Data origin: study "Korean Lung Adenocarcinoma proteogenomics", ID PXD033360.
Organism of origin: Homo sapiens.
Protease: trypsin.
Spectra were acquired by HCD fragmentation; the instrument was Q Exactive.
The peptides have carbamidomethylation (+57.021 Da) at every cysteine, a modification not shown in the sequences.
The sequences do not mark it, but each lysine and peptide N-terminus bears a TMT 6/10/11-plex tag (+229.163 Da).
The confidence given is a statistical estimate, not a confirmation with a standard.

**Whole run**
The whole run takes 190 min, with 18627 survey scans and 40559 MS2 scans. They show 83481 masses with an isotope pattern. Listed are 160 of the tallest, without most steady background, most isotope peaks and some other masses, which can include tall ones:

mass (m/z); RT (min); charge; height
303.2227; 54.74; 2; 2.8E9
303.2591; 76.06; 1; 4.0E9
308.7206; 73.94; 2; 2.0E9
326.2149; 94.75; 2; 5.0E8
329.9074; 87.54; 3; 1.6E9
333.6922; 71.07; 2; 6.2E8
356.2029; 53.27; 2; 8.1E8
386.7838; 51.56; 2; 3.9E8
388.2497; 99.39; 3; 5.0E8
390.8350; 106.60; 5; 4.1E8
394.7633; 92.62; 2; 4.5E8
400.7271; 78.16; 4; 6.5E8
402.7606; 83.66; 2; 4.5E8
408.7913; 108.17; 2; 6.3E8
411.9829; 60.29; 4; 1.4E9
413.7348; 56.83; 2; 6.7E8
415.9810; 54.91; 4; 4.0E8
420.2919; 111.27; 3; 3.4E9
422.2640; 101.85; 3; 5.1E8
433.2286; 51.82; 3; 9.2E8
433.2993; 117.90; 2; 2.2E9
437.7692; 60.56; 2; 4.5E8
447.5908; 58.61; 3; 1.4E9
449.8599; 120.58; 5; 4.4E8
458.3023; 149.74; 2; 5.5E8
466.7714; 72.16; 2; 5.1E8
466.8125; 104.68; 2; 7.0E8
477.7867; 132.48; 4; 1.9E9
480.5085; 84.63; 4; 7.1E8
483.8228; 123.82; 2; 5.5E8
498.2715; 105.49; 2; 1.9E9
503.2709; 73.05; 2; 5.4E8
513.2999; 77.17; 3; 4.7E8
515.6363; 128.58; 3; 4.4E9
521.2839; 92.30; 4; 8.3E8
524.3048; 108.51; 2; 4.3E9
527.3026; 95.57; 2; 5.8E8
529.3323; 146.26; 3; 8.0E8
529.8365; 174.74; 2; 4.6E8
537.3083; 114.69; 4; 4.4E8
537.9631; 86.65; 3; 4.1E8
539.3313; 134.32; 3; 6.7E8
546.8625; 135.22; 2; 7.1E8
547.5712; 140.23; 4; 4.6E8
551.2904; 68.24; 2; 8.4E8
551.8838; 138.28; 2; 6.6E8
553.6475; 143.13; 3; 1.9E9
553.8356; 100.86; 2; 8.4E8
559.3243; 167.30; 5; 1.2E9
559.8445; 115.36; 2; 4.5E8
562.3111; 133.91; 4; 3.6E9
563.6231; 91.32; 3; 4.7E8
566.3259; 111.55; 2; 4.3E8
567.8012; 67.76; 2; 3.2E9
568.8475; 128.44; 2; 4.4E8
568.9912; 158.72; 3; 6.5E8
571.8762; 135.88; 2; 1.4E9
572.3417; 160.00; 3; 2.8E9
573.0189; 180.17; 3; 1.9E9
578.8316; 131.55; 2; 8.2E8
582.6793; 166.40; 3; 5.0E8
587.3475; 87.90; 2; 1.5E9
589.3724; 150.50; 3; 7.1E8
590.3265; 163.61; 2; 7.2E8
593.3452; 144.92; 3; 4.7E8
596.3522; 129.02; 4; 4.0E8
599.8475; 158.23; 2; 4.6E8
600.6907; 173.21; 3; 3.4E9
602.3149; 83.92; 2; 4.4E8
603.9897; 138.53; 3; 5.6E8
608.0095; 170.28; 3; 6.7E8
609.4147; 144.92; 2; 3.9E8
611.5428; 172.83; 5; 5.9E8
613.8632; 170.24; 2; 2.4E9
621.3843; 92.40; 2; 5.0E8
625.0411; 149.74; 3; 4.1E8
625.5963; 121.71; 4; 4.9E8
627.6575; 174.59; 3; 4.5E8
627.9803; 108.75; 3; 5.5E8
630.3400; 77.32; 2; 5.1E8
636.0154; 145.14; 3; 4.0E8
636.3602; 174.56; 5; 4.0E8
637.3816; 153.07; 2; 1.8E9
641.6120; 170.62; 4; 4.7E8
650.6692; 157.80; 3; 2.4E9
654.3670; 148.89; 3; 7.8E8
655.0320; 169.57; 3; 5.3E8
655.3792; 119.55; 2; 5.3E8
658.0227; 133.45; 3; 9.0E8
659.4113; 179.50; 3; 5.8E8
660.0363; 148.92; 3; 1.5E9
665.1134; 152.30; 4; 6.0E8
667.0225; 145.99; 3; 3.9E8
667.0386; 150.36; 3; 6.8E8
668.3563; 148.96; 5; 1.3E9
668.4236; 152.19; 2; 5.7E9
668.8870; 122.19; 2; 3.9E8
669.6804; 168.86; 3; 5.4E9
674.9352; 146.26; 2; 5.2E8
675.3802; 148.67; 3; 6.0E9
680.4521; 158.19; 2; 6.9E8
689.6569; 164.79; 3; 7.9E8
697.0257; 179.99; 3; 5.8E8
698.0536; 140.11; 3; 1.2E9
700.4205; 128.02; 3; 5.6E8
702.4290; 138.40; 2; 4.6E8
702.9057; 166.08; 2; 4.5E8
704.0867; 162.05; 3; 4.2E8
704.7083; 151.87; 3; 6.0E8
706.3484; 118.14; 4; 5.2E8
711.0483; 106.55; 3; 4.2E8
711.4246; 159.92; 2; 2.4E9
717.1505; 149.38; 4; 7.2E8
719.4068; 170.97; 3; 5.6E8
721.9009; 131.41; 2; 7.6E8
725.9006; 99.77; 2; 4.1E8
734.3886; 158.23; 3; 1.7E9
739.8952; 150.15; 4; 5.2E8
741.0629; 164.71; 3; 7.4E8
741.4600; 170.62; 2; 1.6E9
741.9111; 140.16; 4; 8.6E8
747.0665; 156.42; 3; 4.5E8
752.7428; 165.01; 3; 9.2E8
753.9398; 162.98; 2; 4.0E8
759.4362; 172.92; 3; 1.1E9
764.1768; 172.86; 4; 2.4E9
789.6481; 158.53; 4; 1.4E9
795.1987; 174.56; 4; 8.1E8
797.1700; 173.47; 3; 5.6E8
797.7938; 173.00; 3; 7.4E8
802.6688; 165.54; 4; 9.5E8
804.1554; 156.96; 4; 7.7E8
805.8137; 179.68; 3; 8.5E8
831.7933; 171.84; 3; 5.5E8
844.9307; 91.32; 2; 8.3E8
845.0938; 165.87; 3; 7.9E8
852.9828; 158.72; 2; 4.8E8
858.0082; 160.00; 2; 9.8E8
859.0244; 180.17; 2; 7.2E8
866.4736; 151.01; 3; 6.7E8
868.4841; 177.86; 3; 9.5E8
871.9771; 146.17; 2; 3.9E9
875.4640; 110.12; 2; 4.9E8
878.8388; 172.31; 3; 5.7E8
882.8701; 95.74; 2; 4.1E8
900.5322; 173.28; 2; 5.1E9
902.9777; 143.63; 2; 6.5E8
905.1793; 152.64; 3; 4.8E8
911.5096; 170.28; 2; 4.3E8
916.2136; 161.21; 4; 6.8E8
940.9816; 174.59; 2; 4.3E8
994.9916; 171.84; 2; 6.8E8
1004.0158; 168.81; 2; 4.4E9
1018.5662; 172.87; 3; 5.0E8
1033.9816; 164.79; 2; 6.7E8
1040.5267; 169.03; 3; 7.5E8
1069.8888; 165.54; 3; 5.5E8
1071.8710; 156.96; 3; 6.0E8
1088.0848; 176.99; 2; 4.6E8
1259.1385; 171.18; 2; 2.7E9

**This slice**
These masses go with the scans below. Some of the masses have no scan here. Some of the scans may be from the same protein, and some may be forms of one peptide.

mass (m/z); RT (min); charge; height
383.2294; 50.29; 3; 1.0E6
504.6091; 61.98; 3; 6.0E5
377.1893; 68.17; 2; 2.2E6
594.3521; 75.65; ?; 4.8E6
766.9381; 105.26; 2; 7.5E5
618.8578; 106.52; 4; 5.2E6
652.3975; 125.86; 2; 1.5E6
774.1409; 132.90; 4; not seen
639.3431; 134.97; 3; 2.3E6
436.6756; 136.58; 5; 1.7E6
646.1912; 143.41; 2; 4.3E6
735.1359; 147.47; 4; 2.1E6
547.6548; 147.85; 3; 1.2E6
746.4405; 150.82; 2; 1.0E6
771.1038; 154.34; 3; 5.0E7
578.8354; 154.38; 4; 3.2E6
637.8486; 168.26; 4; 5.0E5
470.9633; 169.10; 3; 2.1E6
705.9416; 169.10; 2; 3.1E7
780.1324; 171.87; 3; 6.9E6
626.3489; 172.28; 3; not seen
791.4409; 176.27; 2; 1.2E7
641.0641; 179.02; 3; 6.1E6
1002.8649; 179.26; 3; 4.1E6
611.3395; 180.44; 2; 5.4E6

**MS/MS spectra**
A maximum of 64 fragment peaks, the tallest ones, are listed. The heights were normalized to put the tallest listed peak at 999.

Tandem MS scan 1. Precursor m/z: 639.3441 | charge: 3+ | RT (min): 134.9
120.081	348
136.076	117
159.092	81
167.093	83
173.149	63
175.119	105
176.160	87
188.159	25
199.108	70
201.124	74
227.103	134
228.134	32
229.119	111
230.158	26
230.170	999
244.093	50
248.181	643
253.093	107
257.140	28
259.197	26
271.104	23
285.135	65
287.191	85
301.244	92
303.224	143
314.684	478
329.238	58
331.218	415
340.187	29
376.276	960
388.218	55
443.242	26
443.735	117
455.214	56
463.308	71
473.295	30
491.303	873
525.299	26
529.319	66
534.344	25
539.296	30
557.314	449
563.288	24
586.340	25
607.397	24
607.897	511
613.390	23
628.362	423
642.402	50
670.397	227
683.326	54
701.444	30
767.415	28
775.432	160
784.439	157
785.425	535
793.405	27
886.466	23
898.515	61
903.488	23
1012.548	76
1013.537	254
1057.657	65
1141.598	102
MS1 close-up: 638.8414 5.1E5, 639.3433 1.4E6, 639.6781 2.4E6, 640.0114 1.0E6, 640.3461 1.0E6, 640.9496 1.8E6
Ions assigned: 230.170 intact tag, 376.276 y1, 491.303 y2, 785.425 b5, 314.684 y3 2+, 557.314 b3, 628.362 y3, 331.218 b1, 120.081 imm. F, 1013.537 b7, 670.397 b4, 775.432 y4, 303.224 a1, 227.103 internal-PE, 443.735 y5-NH3 2+, 229.119 internal-LN[+0.9840], 253.093 internal-HD, 1141.598 b8, 201.124 internal-LN[+0.9840]-CO, 199.108 internal-PE-CO, 529.319 a3, 285.135 internal-FH, 898.515 b6, 455.214 internal-PELN[+0.9840], 388.218 y4 2+, 683.326 internal-PELN[+0.9840]LD, 642.402 a4, 244.093 internal-DQ, 473.295 y2-H2O, 340.187 internal-PEL, 767.415 b5-H2O, 257.140 internal-FH-CO, 793.405 y11 2+, 443.242 y5-H2O 2+, 886.466 y5-NH3, 903.488 y5
Suggested sequence: TPELN[+0.9840]LDQFHDK 98%

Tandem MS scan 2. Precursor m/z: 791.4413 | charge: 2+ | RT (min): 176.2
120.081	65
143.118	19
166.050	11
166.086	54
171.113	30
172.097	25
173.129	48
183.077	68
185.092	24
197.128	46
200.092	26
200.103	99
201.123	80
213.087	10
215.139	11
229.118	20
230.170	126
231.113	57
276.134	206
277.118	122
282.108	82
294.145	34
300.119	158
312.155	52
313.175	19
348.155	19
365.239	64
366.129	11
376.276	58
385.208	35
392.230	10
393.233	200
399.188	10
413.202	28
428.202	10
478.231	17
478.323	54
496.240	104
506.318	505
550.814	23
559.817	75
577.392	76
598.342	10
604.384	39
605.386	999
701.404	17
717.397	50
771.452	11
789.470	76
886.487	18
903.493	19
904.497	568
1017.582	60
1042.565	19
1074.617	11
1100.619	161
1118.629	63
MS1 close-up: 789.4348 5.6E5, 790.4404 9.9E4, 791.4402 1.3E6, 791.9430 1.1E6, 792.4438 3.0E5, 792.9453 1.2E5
Ions assigned: 605.386 b3, 904.497 b6, 506.318 b2, 276.134 y2-H2O, 393.233 b1, 1100.619 b8-H2O, 300.119 internal-PSD, 230.170 intact tag, 277.118 y2-NH3, 200.103 internal-AQ, 282.108 internal-PSD-H2O, 201.123 internal-TV, 577.392 a3, 789.470 b5, 120.081 imm. F, 365.239 a1, 1118.629 b8, 1017.582 b7, 166.086 y1, 478.323 a2, 173.129 internal-TV-CO, 197.128 internal-VP, 294.145 y2, 171.113 internal-VA, 413.202 internal-PSDI, 185.092 internal-PS, 229.118 internal-DI, 348.155 y3-NH3, 143.118 internal-VA-CO, 886.487 b6-H2O, 215.139 internal-IT, 399.188 internal-VPSD
Suggested sequence: YLVPSDITVAQF 99%

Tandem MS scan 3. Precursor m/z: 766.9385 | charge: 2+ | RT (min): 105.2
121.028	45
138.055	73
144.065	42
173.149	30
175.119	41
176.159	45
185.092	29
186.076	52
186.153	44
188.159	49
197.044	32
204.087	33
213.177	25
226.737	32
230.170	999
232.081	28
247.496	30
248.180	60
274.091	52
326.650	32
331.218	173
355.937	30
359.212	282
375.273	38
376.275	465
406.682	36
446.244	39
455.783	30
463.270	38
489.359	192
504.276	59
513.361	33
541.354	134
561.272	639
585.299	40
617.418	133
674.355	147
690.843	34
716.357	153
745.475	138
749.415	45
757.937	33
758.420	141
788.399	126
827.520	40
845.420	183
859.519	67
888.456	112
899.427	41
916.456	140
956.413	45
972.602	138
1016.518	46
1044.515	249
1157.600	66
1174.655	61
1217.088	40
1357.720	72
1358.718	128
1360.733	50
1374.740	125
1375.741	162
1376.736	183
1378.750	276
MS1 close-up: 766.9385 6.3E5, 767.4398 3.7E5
Ions assigned: 230.170 intact tag, 561.272 b3, 376.275 y1, 359.212 b1, 1044.515 b8, 489.359 y2, 845.420 b6, 331.218 a1, 674.355 b4, 758.420 precursor-NH3 2+, 916.456 b7, 745.475 y5, 972.602 y7, 617.418 y3, 788.399 b5, 888.456 a7, 859.519 y6, 1157.600 b9, 1174.655 y9, 1016.518 a8, 899.427 b7-NH3, 446.244 b2, 757.937 precursor-H2O 2+
Suggested sequence: ESDLNGAQIK 99%

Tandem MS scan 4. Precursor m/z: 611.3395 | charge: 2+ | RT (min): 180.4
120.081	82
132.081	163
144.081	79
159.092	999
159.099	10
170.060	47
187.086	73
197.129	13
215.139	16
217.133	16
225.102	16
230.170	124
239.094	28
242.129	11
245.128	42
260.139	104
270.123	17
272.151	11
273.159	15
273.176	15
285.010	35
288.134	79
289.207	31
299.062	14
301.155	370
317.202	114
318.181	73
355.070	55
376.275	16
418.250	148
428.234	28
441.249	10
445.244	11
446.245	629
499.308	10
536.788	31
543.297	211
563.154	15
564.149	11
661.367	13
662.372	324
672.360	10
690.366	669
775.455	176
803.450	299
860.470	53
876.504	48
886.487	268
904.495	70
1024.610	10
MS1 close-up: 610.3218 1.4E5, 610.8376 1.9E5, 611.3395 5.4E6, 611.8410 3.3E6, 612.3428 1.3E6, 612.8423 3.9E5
Ions assigned: 159.092 imm. W, 690.366 b4, 446.245 b2, 662.372 a4, 803.450 b5, 886.487 b6-H2O, 543.297 b3, 775.455 a5, 418.250 a2, 230.170 intact tag, 317.202 b1, 260.139 internal-TW-CO, 120.081 imm. F, 288.134 internal-TW, 318.181 y2, 904.495 b6, 876.504 a6, 245.128 internal-PF, 289.207 a1, 428.234 b2-H2O, 270.123 internal-TW-H2O, 215.139 internal-LT, 217.133 internal-PF-CO, 661.367 y5-H2O, 197.129 internal-LT-H2O, 672.360 b4-H2O
Suggested sequence: SEPFLTWL 99%

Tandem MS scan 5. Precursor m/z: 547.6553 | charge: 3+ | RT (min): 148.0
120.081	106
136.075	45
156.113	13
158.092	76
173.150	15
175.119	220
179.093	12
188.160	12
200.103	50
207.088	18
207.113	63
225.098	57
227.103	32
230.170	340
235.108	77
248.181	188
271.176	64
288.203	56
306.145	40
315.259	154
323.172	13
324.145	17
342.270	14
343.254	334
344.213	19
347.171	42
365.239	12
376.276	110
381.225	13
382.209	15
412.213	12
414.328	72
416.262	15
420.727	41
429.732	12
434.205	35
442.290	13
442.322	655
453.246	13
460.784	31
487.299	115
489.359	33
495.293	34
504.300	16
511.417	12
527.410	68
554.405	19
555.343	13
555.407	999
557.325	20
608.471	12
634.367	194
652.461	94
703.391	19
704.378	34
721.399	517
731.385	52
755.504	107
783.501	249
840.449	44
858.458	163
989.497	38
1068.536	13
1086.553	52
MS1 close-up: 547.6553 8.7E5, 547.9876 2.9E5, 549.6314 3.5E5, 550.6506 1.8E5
Ions assigned: 555.407 b3, 442.322 b2, 721.399 y6, 230.170 intact tag, 343.254 b1, 783.501 b5, 175.119 y1, 634.367 y5, 858.458 y7, 315.259 a1, 487.299 y4, 755.504 a5, 120.081 imm. F, 652.461 b4, 235.108 internal-SF, 158.092 y1-NH3, 414.328 a2, 527.410 a3, 271.176 y2-NH3, 207.113 internal-SF-CO, 225.098 internal-HS, 288.203 y2, 1086.553 y9, 200.103 internal-AQ, 840.449 y7-H2O, 347.171 internal-FAQ, 420.727 y7-H2O 2+, 306.145 internal-SFA, 989.497 y8, 434.205 internal-SFAQ, 704.378 y6-NH3, 495.293 b7-H2O 2+, 460.784 b6 2+, 703.391 y6-H2O, 207.088 internal-HS-H2O, 504.300 b7 2+, 416.262 y3, 1068.536 y9-H2O, 429.732 y7 2+
Suggested sequence: IVLPMHSFAQLR 99%

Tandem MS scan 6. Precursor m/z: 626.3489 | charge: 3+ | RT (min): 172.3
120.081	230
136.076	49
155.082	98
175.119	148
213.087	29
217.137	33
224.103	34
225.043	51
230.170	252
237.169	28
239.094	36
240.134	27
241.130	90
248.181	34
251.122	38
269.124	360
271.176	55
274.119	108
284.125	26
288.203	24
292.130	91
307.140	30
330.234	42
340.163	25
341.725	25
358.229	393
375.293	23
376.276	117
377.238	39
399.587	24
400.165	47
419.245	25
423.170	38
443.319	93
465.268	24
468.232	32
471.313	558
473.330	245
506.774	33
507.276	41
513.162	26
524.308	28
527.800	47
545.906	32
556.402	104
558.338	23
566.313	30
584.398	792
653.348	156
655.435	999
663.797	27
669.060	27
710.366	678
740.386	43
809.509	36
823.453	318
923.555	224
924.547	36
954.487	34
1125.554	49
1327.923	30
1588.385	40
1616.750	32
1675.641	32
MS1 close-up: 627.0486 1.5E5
Ions assigned: 655.435 b4, 584.398 b3, 710.366 y6, 471.313 b2, 358.229 b1, 269.124 internal-PGN, 823.453 y7, 230.170 intact tag, 120.081 imm. F, 923.555 b7, 653.348 y5, 175.119 y1, 274.119 internal-GSF-H2O, 556.402 a3, 155.082 internal-PG, 443.319 a2, 292.130 internal-GSF, 271.176 y2-NH3, 1125.554 y10, 400.165 internal-PGNM, 330.234 a1, 507.276 y14 3+, 423.170 internal-GSFM, 809.509 b6, 954.487 y8, 566.313 y4, 419.245 y3, 340.163 internal-APGN, 288.203 y2
Suggested sequence: QLLAPGNMLGSFMIR 99%

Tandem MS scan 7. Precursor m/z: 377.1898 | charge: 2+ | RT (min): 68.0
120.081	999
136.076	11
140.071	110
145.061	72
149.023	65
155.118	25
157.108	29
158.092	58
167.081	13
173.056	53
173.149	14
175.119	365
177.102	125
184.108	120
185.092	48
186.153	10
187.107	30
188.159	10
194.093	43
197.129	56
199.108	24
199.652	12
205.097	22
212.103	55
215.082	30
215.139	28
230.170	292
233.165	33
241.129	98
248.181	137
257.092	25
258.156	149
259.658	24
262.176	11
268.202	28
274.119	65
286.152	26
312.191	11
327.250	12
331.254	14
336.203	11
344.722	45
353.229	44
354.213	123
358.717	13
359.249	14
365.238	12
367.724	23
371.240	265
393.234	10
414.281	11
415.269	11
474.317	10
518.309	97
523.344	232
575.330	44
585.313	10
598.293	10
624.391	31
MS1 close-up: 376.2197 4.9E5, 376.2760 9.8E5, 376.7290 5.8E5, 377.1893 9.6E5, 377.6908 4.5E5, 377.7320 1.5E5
Ions assigned: none
Suggested sequence: not identified

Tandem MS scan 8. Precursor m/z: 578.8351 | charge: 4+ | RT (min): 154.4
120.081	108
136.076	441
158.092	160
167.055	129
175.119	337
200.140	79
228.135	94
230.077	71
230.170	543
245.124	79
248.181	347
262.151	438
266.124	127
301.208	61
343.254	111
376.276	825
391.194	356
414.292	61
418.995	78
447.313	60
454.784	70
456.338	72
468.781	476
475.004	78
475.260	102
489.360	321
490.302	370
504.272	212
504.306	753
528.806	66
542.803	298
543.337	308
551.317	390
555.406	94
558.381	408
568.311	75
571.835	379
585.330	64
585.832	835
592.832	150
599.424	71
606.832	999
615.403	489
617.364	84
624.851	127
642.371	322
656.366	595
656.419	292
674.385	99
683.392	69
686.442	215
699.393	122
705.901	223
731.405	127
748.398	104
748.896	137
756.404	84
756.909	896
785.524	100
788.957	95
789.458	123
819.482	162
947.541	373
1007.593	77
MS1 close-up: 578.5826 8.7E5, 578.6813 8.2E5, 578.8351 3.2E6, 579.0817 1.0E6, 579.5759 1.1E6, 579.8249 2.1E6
Ions assigned: 606.832 b8 2+, 656.366 b9 2+, 230.170 intact tag, 136.076 imm. Y, 262.151 y2, 947.541 b6, 391.194 y3, 175.119 y1, 543.337 b3, 542.803 b7 2+, 656.419 b4, 705.901 b10 2+, 819.482 b5, 158.092 y1-NH3, 731.405 y6, 475.260 y16 4+, 617.364 y5, 245.124 y2-NH3, 301.208 b1, 414.292 b2
Suggested sequence: ALEIYQHQVVVANILESR as its M+1 isotope 90%

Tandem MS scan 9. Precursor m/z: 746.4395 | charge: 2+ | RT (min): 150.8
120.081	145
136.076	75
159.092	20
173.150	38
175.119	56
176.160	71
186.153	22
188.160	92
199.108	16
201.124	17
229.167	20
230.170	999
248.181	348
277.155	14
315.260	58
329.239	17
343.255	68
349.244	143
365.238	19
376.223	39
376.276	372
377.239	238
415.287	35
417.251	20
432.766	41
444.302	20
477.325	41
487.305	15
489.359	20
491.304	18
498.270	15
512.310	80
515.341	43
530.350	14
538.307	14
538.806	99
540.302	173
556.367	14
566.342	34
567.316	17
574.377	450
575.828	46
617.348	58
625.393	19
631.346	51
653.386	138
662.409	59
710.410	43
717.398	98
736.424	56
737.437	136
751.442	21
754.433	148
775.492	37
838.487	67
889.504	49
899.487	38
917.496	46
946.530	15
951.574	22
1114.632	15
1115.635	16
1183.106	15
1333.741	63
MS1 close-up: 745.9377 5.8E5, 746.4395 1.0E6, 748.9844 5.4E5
Ions assigned: 230.170 intact tag, 574.377 y3, 376.276 y1, 377.239 b1, 540.302 b2, 754.433 b4, 120.081 imm. F, 349.244 a1, 653.386 b3, 737.437 y4, 512.310 a2, 136.076 imm. Y, 838.487 y5, 736.424 b4-H2O, 889.504 a5, 917.496 b5, 477.325 y2, 899.487 b5-H2O, 951.574 y6, 625.393 a3, 199.108 internal-PT, 1115.635 y7 isotope, 1114.632 y7, 277.155 internal-YL, 556.367 y3-H2O
Suggested sequence: FYLTYPTK as its M+1 isotope 99%

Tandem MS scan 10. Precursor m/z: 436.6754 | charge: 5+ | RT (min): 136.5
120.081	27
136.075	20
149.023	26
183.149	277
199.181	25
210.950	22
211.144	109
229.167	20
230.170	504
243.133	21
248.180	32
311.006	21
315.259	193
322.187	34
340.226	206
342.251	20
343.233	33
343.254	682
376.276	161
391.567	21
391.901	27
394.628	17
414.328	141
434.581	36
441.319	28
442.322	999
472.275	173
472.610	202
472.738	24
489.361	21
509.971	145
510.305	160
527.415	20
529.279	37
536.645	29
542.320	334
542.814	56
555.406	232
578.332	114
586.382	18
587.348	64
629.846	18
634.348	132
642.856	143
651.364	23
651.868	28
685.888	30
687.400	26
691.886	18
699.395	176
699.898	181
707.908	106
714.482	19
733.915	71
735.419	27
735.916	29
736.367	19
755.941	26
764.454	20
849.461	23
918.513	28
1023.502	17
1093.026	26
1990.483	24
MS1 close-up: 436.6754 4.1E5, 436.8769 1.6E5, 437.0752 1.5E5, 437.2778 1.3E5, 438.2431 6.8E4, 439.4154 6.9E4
Ions assigned: 442.322 b2, 343.254 b1, 230.170 intact tag, 542.320 y11 3+, 183.149 internal-IP-CO, 555.406 b3, 340.226 y3 2+, 472.610 y9 3+ isotope, 315.259 a1, 699.898 y9-NH3 2+ isotope, 699.395 y9-NH3 2+, 472.275 y9 3+, 376.276 y1, 510.305 y10 3+ isotope, 509.971 y10 3+, 642.856 y8-NH3 2+, 414.328 a2, 578.332 y7-NH3 2+, 211.144 internal-IP, 707.908 y9 2+, 542.814 y6-NH3 2+, 434.581 y8 3+, 651.868 y8 2+ isotope, 120.081 imm. F, 391.901 y7 3+ isotope, 755.941 y10-NH3 2+, 651.364 y8 2+, 391.567 y7 3+, 243.133 internal-LE, 527.415 a3, 764.454 y10 2+
Suggested sequence: LVIPILEAHREFRK 95%

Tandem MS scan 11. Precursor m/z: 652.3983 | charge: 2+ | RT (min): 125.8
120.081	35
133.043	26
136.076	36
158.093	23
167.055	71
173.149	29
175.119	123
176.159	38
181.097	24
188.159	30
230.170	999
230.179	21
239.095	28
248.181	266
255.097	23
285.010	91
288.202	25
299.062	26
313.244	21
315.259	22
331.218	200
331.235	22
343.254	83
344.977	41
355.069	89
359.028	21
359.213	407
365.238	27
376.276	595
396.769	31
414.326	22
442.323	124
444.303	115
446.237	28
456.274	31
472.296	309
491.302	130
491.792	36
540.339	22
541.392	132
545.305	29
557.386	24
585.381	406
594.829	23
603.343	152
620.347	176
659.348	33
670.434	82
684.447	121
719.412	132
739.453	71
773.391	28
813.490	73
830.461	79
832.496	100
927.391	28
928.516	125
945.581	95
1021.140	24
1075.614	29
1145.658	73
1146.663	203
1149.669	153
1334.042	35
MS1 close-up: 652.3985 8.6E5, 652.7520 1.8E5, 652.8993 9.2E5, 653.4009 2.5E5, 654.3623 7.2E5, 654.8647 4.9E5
Ions assigned: 230.170 intact tag, 376.276 y1, 359.213 b1, 585.381 b3, 472.296 b2, 331.218 a1, 620.347 y3, 719.412 y4, 491.302 y2, 928.516 b6, 684.447 b4, 444.303 a2, 832.496 y5, 945.581 y6, 813.490 b5, 557.386 a3
Suggested sequence: EILVEDK 70%; or EILVDEK 5%; or something else 25%
The order of two neighbouring residues is in doubt.

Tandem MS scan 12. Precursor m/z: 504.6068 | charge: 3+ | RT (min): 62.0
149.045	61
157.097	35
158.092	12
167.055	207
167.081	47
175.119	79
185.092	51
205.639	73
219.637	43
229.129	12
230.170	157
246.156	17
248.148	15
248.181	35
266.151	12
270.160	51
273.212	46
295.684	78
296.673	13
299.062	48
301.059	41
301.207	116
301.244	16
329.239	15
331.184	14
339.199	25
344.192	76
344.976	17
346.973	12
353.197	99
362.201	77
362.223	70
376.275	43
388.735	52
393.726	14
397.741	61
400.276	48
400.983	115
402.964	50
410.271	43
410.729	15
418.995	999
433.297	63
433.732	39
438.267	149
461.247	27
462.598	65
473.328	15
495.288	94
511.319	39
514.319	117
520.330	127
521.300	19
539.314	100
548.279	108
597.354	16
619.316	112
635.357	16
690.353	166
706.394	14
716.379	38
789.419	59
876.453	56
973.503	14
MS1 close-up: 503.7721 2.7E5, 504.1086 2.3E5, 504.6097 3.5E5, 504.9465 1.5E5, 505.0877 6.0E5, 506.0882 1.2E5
Ions assigned: 690.353 y7, 230.170 intact tag, 438.267 b2, 301.207 b1, 619.316 y6, 548.279 y5, 539.314 b3, 353.197 b5-H2O 2+, 175.119 y1, 362.201 b5 2+, 789.419 y8, 876.453 y9, 270.160 b3 2+, 273.212 a1, 219.637 b2 2+, 410.271 a2, 511.319 a3, 461.247 y4, 521.300 b3-H2O, 246.156 y2, 973.503 y10, 229.129 y2-NH3, 158.092 y1-NH3
Suggested sequence: AHTPSVAASSQAR 99%

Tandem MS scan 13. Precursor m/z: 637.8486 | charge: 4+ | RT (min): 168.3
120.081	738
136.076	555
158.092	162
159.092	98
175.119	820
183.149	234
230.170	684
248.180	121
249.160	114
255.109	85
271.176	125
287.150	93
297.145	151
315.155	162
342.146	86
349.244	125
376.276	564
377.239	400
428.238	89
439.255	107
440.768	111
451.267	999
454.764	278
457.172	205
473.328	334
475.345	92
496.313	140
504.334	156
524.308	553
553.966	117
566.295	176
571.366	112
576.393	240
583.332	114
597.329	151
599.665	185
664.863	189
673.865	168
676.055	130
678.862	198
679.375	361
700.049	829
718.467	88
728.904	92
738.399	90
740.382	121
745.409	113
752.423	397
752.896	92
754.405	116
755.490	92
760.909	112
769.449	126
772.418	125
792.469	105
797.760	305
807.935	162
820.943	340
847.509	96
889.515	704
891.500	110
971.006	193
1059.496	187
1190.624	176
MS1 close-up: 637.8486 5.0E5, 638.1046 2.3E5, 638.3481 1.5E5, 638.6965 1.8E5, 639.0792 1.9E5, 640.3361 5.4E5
Ions assigned: 451.267 y3, 700.049 b15 3+, 175.119 y1, 120.081 imm. F, 889.515 y7, 230.170 intact tag, 136.076 imm. Y, 524.308 b2, 377.239 b1, 752.423 b4, 679.375 y5, 820.943 y13 2+, 454.764 b5 2+, 678.862 b9 2+, 599.665 y14 3+, 566.295 y4, 158.092 y1-NH3, 597.329 b8 2+, 496.313 a2, 772.418 y12 2+, 271.176 y2-NH3, 349.244 a1, 553.966 b11 3+, 754.405 b16 3+, 891.500 b5-NH3, 439.255 internal-PILD, 792.469 y6, 728.904 y11 2+
Suggested sequence: FFIDRPSTYFRPILDYLR 90%

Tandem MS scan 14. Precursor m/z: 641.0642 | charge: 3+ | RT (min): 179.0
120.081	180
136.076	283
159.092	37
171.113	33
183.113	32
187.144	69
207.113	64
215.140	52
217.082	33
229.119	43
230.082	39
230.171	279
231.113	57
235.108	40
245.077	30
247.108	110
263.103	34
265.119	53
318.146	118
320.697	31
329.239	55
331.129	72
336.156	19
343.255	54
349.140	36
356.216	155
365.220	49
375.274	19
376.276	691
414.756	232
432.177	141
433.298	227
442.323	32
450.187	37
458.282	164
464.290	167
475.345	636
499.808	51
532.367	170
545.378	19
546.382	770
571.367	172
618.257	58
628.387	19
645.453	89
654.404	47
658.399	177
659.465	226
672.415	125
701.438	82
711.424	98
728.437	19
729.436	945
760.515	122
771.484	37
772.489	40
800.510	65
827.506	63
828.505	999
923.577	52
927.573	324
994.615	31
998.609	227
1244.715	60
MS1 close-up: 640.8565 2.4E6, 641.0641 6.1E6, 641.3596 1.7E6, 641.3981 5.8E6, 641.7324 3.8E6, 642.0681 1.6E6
Ions assigned: 828.505 b6, 729.436 b5, 546.382 y3, 376.276 y1, 475.345 y2, 927.573 b7, 136.076 imm. Y, 230.171 intact tag, 998.609 b8, 659.465 y4, 658.399 b4, 571.367 b3, 458.282 b2, 760.515 y5, 318.146 internal-AYT-H2O, 247.108 internal-YT-H2O, 711.424 b5-H2O, 701.438 a5, 187.144 internal-TI-CO, 800.510 a6, 207.113 internal-AY-CO, 1244.715 b10-H2O, 343.255 b1, 265.119 internal-YT, 215.140 internal-TI, 923.577 y6, 229.119 internal-DI, 235.108 internal-AY, 171.113 internal-AV, 994.615 y7, 336.156 internal-AYT
Suggested sequence: IDISAVVAYTIAVK 99%

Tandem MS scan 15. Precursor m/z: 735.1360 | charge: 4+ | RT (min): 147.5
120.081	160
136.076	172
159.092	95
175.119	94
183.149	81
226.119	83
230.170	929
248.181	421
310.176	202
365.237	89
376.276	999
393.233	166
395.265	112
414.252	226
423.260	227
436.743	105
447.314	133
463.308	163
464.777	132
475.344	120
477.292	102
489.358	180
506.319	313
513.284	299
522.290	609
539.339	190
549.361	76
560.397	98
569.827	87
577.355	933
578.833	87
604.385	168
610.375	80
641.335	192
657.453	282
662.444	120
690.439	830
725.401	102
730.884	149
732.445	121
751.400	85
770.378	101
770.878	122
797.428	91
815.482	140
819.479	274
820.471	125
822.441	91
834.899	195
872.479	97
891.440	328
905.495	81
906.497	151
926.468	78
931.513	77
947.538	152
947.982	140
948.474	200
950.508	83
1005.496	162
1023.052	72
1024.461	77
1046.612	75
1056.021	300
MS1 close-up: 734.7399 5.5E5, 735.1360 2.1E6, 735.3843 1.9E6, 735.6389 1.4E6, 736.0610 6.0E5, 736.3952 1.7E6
Ions assigned: 376.276 y1, 577.355 b3, 230.170 intact tag, 690.439 b4, 522.290 b7 2+, 891.440 y12 2+, 506.319 b2, 1056.021 y15 2+, 513.284 b7-H2O 2+, 414.252 b5 2+, 834.899 y11 2+, 641.335 y8 2+, 539.339 y2, 136.076 imm. Y, 393.233 b1, 1005.496 y14 2+, 730.884 precursor-NH3 4+, 947.982 y13 2+, 464.777 b6 2+, 770.878 y10 2+ isotope, 662.444 a4, 770.378 y10 2+, 797.428 y4, 365.237 a1, 578.833 b8 2+, 569.827 b8-H2O 2+, 926.468 y5, 549.361 a3
Suggested sequence: YLALHTDLLEEEARQEEEYK 99%

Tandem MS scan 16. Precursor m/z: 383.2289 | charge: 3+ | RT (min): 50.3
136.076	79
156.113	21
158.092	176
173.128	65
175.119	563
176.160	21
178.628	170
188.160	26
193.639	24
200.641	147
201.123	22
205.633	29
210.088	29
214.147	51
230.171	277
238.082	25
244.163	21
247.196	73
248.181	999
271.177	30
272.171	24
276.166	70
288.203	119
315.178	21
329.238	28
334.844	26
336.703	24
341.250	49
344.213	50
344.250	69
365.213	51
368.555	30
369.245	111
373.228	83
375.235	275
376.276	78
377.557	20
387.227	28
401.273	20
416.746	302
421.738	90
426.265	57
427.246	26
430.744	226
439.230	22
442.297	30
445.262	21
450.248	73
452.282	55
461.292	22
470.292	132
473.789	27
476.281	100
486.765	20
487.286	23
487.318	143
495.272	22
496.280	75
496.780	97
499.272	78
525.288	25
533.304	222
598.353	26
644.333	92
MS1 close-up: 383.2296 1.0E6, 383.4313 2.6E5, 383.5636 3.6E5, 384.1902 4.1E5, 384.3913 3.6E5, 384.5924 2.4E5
Ions assigned: 175.119 y1, 230.171 intact tag, 375.235 y3, 430.744 b6 2+, 533.304 y5, 158.092 y1-NH3, 487.318 b2, 470.292 b2-NH3, 288.203 y2, 476.281 y4, 644.333 y6-NH3, 421.738 b6-H2O 2+, 271.177 y2-NH3, 387.227 b5 2+, 598.353 b3-NH3, 336.703 b4 2+, 193.639 b1 2+, 487.286 b7 2+, 244.163 b2 2+, 377.557 precursor-NH3 3+
Suggested sequence: RTQGTSLR 99%

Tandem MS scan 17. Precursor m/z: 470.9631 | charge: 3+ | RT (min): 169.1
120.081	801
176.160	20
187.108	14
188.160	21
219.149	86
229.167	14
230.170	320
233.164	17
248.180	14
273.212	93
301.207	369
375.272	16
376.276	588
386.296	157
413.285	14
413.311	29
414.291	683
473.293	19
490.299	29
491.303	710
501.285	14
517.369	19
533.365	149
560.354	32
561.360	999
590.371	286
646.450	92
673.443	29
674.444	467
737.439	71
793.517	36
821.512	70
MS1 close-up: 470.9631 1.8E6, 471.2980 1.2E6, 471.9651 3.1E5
Ions assigned: 561.360 b3, 120.081 imm. F, 491.303 y2, 414.291 b2, 376.276 y1, 674.444 b4, 301.207 b1, 230.170 intact tag, 590.371 y3, 386.296 a2, 533.365 a3, 273.212 a1, 646.450 a4, 737.439 y4, 821.512 b5, 793.517 a5, 490.299 y6-H2O 2+, 473.293 y2-H2O
Suggested sequence: AIFLFVDK 99%

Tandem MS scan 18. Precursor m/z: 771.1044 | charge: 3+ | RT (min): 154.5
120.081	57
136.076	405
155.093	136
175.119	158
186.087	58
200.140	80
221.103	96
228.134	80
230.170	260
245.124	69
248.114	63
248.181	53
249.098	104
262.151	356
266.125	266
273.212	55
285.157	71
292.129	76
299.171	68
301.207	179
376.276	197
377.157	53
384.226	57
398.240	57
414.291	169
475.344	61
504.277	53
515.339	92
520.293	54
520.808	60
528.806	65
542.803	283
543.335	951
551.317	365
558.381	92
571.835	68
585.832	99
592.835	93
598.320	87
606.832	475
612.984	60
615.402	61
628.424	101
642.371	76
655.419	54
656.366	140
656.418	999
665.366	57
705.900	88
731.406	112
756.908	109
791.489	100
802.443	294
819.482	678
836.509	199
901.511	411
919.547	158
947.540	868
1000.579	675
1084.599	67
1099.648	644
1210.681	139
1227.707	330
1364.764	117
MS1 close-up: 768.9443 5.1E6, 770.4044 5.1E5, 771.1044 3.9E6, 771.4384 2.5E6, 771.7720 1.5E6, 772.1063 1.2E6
Ions assigned: 656.418 b4, 543.335 b3, 947.540 b6, 819.482 b5, 1000.579 y9, 1099.648 y10, 606.832 b8 2+, 901.511 y8, 136.076 imm. Y, 262.151 y2, 1227.707 y11, 802.443 y7, 542.803 b7 2+, 266.125 internal-QH, 230.170 intact tag, 301.207 b1, 414.291 b2, 919.547 a6, 175.119 y1, 656.366 b9 2+, 1210.681 y11-NH3, 1364.764 y12, 731.406 y6, 628.424 a4, 791.489 a5, 515.339 a3, 705.900 b10 2+, 598.320 b8-NH3 2+, 200.140 internal-QV-CO, 228.134 internal-QV, 292.129 internal-YQ, 285.157 internal-VAN, 245.124 y2-NH3, 299.171 internal-ANI, 1084.599 b7, 186.087 internal-AN, 384.226 internal-VVAN, 398.240 internal-VANI, 273.212 a1, 504.277 y4
Suggested sequence: ALEIYQHQVVVANILESR 99%

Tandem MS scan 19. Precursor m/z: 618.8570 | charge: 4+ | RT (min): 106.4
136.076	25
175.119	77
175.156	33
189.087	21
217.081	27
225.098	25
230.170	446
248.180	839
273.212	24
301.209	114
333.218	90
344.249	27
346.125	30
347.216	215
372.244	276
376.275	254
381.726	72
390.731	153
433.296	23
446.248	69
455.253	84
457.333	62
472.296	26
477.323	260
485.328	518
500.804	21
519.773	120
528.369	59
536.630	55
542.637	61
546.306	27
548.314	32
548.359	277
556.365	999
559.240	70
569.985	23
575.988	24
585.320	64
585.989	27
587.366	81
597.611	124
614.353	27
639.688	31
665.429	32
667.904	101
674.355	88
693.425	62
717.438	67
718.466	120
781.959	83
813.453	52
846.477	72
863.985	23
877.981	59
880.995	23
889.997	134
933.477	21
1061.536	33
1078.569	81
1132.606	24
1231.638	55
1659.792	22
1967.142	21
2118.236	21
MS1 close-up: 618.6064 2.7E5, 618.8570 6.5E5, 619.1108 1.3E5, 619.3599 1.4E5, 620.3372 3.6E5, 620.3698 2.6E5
Ions assigned: none
Suggested sequence: no peptide assigned

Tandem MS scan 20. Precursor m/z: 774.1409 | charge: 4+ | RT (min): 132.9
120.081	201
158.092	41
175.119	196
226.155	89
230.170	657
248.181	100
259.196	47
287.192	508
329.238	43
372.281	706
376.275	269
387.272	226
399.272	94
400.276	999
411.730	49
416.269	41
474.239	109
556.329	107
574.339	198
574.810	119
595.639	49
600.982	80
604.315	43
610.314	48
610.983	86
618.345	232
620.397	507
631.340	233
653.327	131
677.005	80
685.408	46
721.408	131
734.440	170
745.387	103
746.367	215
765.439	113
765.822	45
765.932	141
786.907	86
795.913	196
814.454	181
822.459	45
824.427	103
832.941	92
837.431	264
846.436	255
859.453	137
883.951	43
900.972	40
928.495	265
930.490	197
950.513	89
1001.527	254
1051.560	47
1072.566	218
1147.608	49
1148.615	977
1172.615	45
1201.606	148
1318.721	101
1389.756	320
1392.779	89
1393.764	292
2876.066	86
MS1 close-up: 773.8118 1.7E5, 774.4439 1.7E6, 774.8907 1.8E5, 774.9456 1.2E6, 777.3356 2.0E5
Ions assigned: 230.170 intact tag, 1001.527 y9, 631.340 y5, 387.272 y3, 1072.566 y10, 746.367 y6, 120.081 imm. F, 574.339 b4, 930.490 y8, 175.119 y1, 1201.606 y11, 859.453 y7, 721.408 b5, 556.329 b4-H2O, 822.459 b6, 329.238 b1, 158.092 y1-NH3, 416.269 b2
Suggested sequence: VSASFTSTAM[+15.9949]VPETTHEAAAIDEDVLR 90%

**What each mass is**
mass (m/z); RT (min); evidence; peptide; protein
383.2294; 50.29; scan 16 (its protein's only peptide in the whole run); RTQGTSLR; MAP3K2 (rests on one peptide)
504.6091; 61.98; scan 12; AHTPSVAASSQAR; DOCK8
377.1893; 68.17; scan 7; not assigned; -
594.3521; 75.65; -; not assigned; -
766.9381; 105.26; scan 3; ESDLNGAQIK; LMNB1
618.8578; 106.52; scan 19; not assigned; -
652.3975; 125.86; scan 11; EILVEDK (uncertain); -
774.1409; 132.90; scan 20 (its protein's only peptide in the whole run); VSASFTSTAM[+15.9949]VPETTHEAAAIDEDVLR; PPIL2 (rests on one peptide)
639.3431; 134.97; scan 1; TPELN[+0.9840]LDQFHDK; CANX
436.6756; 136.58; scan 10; LVIPILEAHREFRK; DOCK8
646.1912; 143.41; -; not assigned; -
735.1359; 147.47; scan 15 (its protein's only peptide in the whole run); YLALHTDLLEEEARQEEEYK; SFSWAP (rests on one peptide)
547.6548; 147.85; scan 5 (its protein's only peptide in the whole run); IVLPMHSFAQLR; TRAPPC10 (rests on one peptide)
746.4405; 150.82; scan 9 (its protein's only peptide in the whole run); FYLTYPTK as its M+1 isotope; KCTD14 (rests on one peptide)
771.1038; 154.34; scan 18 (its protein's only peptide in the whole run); ALEIYQHQVVVANILESR; PPCS (rests on one peptide)
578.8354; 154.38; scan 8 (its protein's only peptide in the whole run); ALEIYQHQVVVANILESR as its M+1 isotope; PPCS (rests on one peptide)
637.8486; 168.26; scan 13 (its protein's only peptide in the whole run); FFIDRPSTYFRPILDYLR; KCTD14 (rests on one peptide)
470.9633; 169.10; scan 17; AIFLFVDK; GABARAPL2
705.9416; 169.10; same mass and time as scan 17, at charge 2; AIFLFVDK; GABARAPL2
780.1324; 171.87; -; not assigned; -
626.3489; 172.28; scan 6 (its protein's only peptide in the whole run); QLLAPGNMLGSFMIR; HCK (rests on one peptide)
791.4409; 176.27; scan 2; YLVPSDITVAQF; GABARAPL2
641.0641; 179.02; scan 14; IDISAVVAYTIAVK; SUPT16H
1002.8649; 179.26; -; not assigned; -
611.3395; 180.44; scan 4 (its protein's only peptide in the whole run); SEPFLTWL; WWTR1 (rests on one peptide)

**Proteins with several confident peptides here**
- Scans 2 and 17: 2 peptides of Gamma-aminobutyric acid receptor-associated protein-like 2 (GABARAPL2, P60520). These scans cover residues 49-60 and 75-82 of its 117 residues.
- Scans 9 and 13: 2 peptides of BTB/POZ domain-containing protein KCTD14 (KCTD14, Q9BQ13). These scans cover residues 77-94 and 232-239 of its 255 residues.
- Scans 10 and 12: 2 peptides of Dedicator of cytokinesis protein 8 (DOCK8, Q8NF50). These scans cover residues 318-330 and 1754-1767 of its 2099 residues.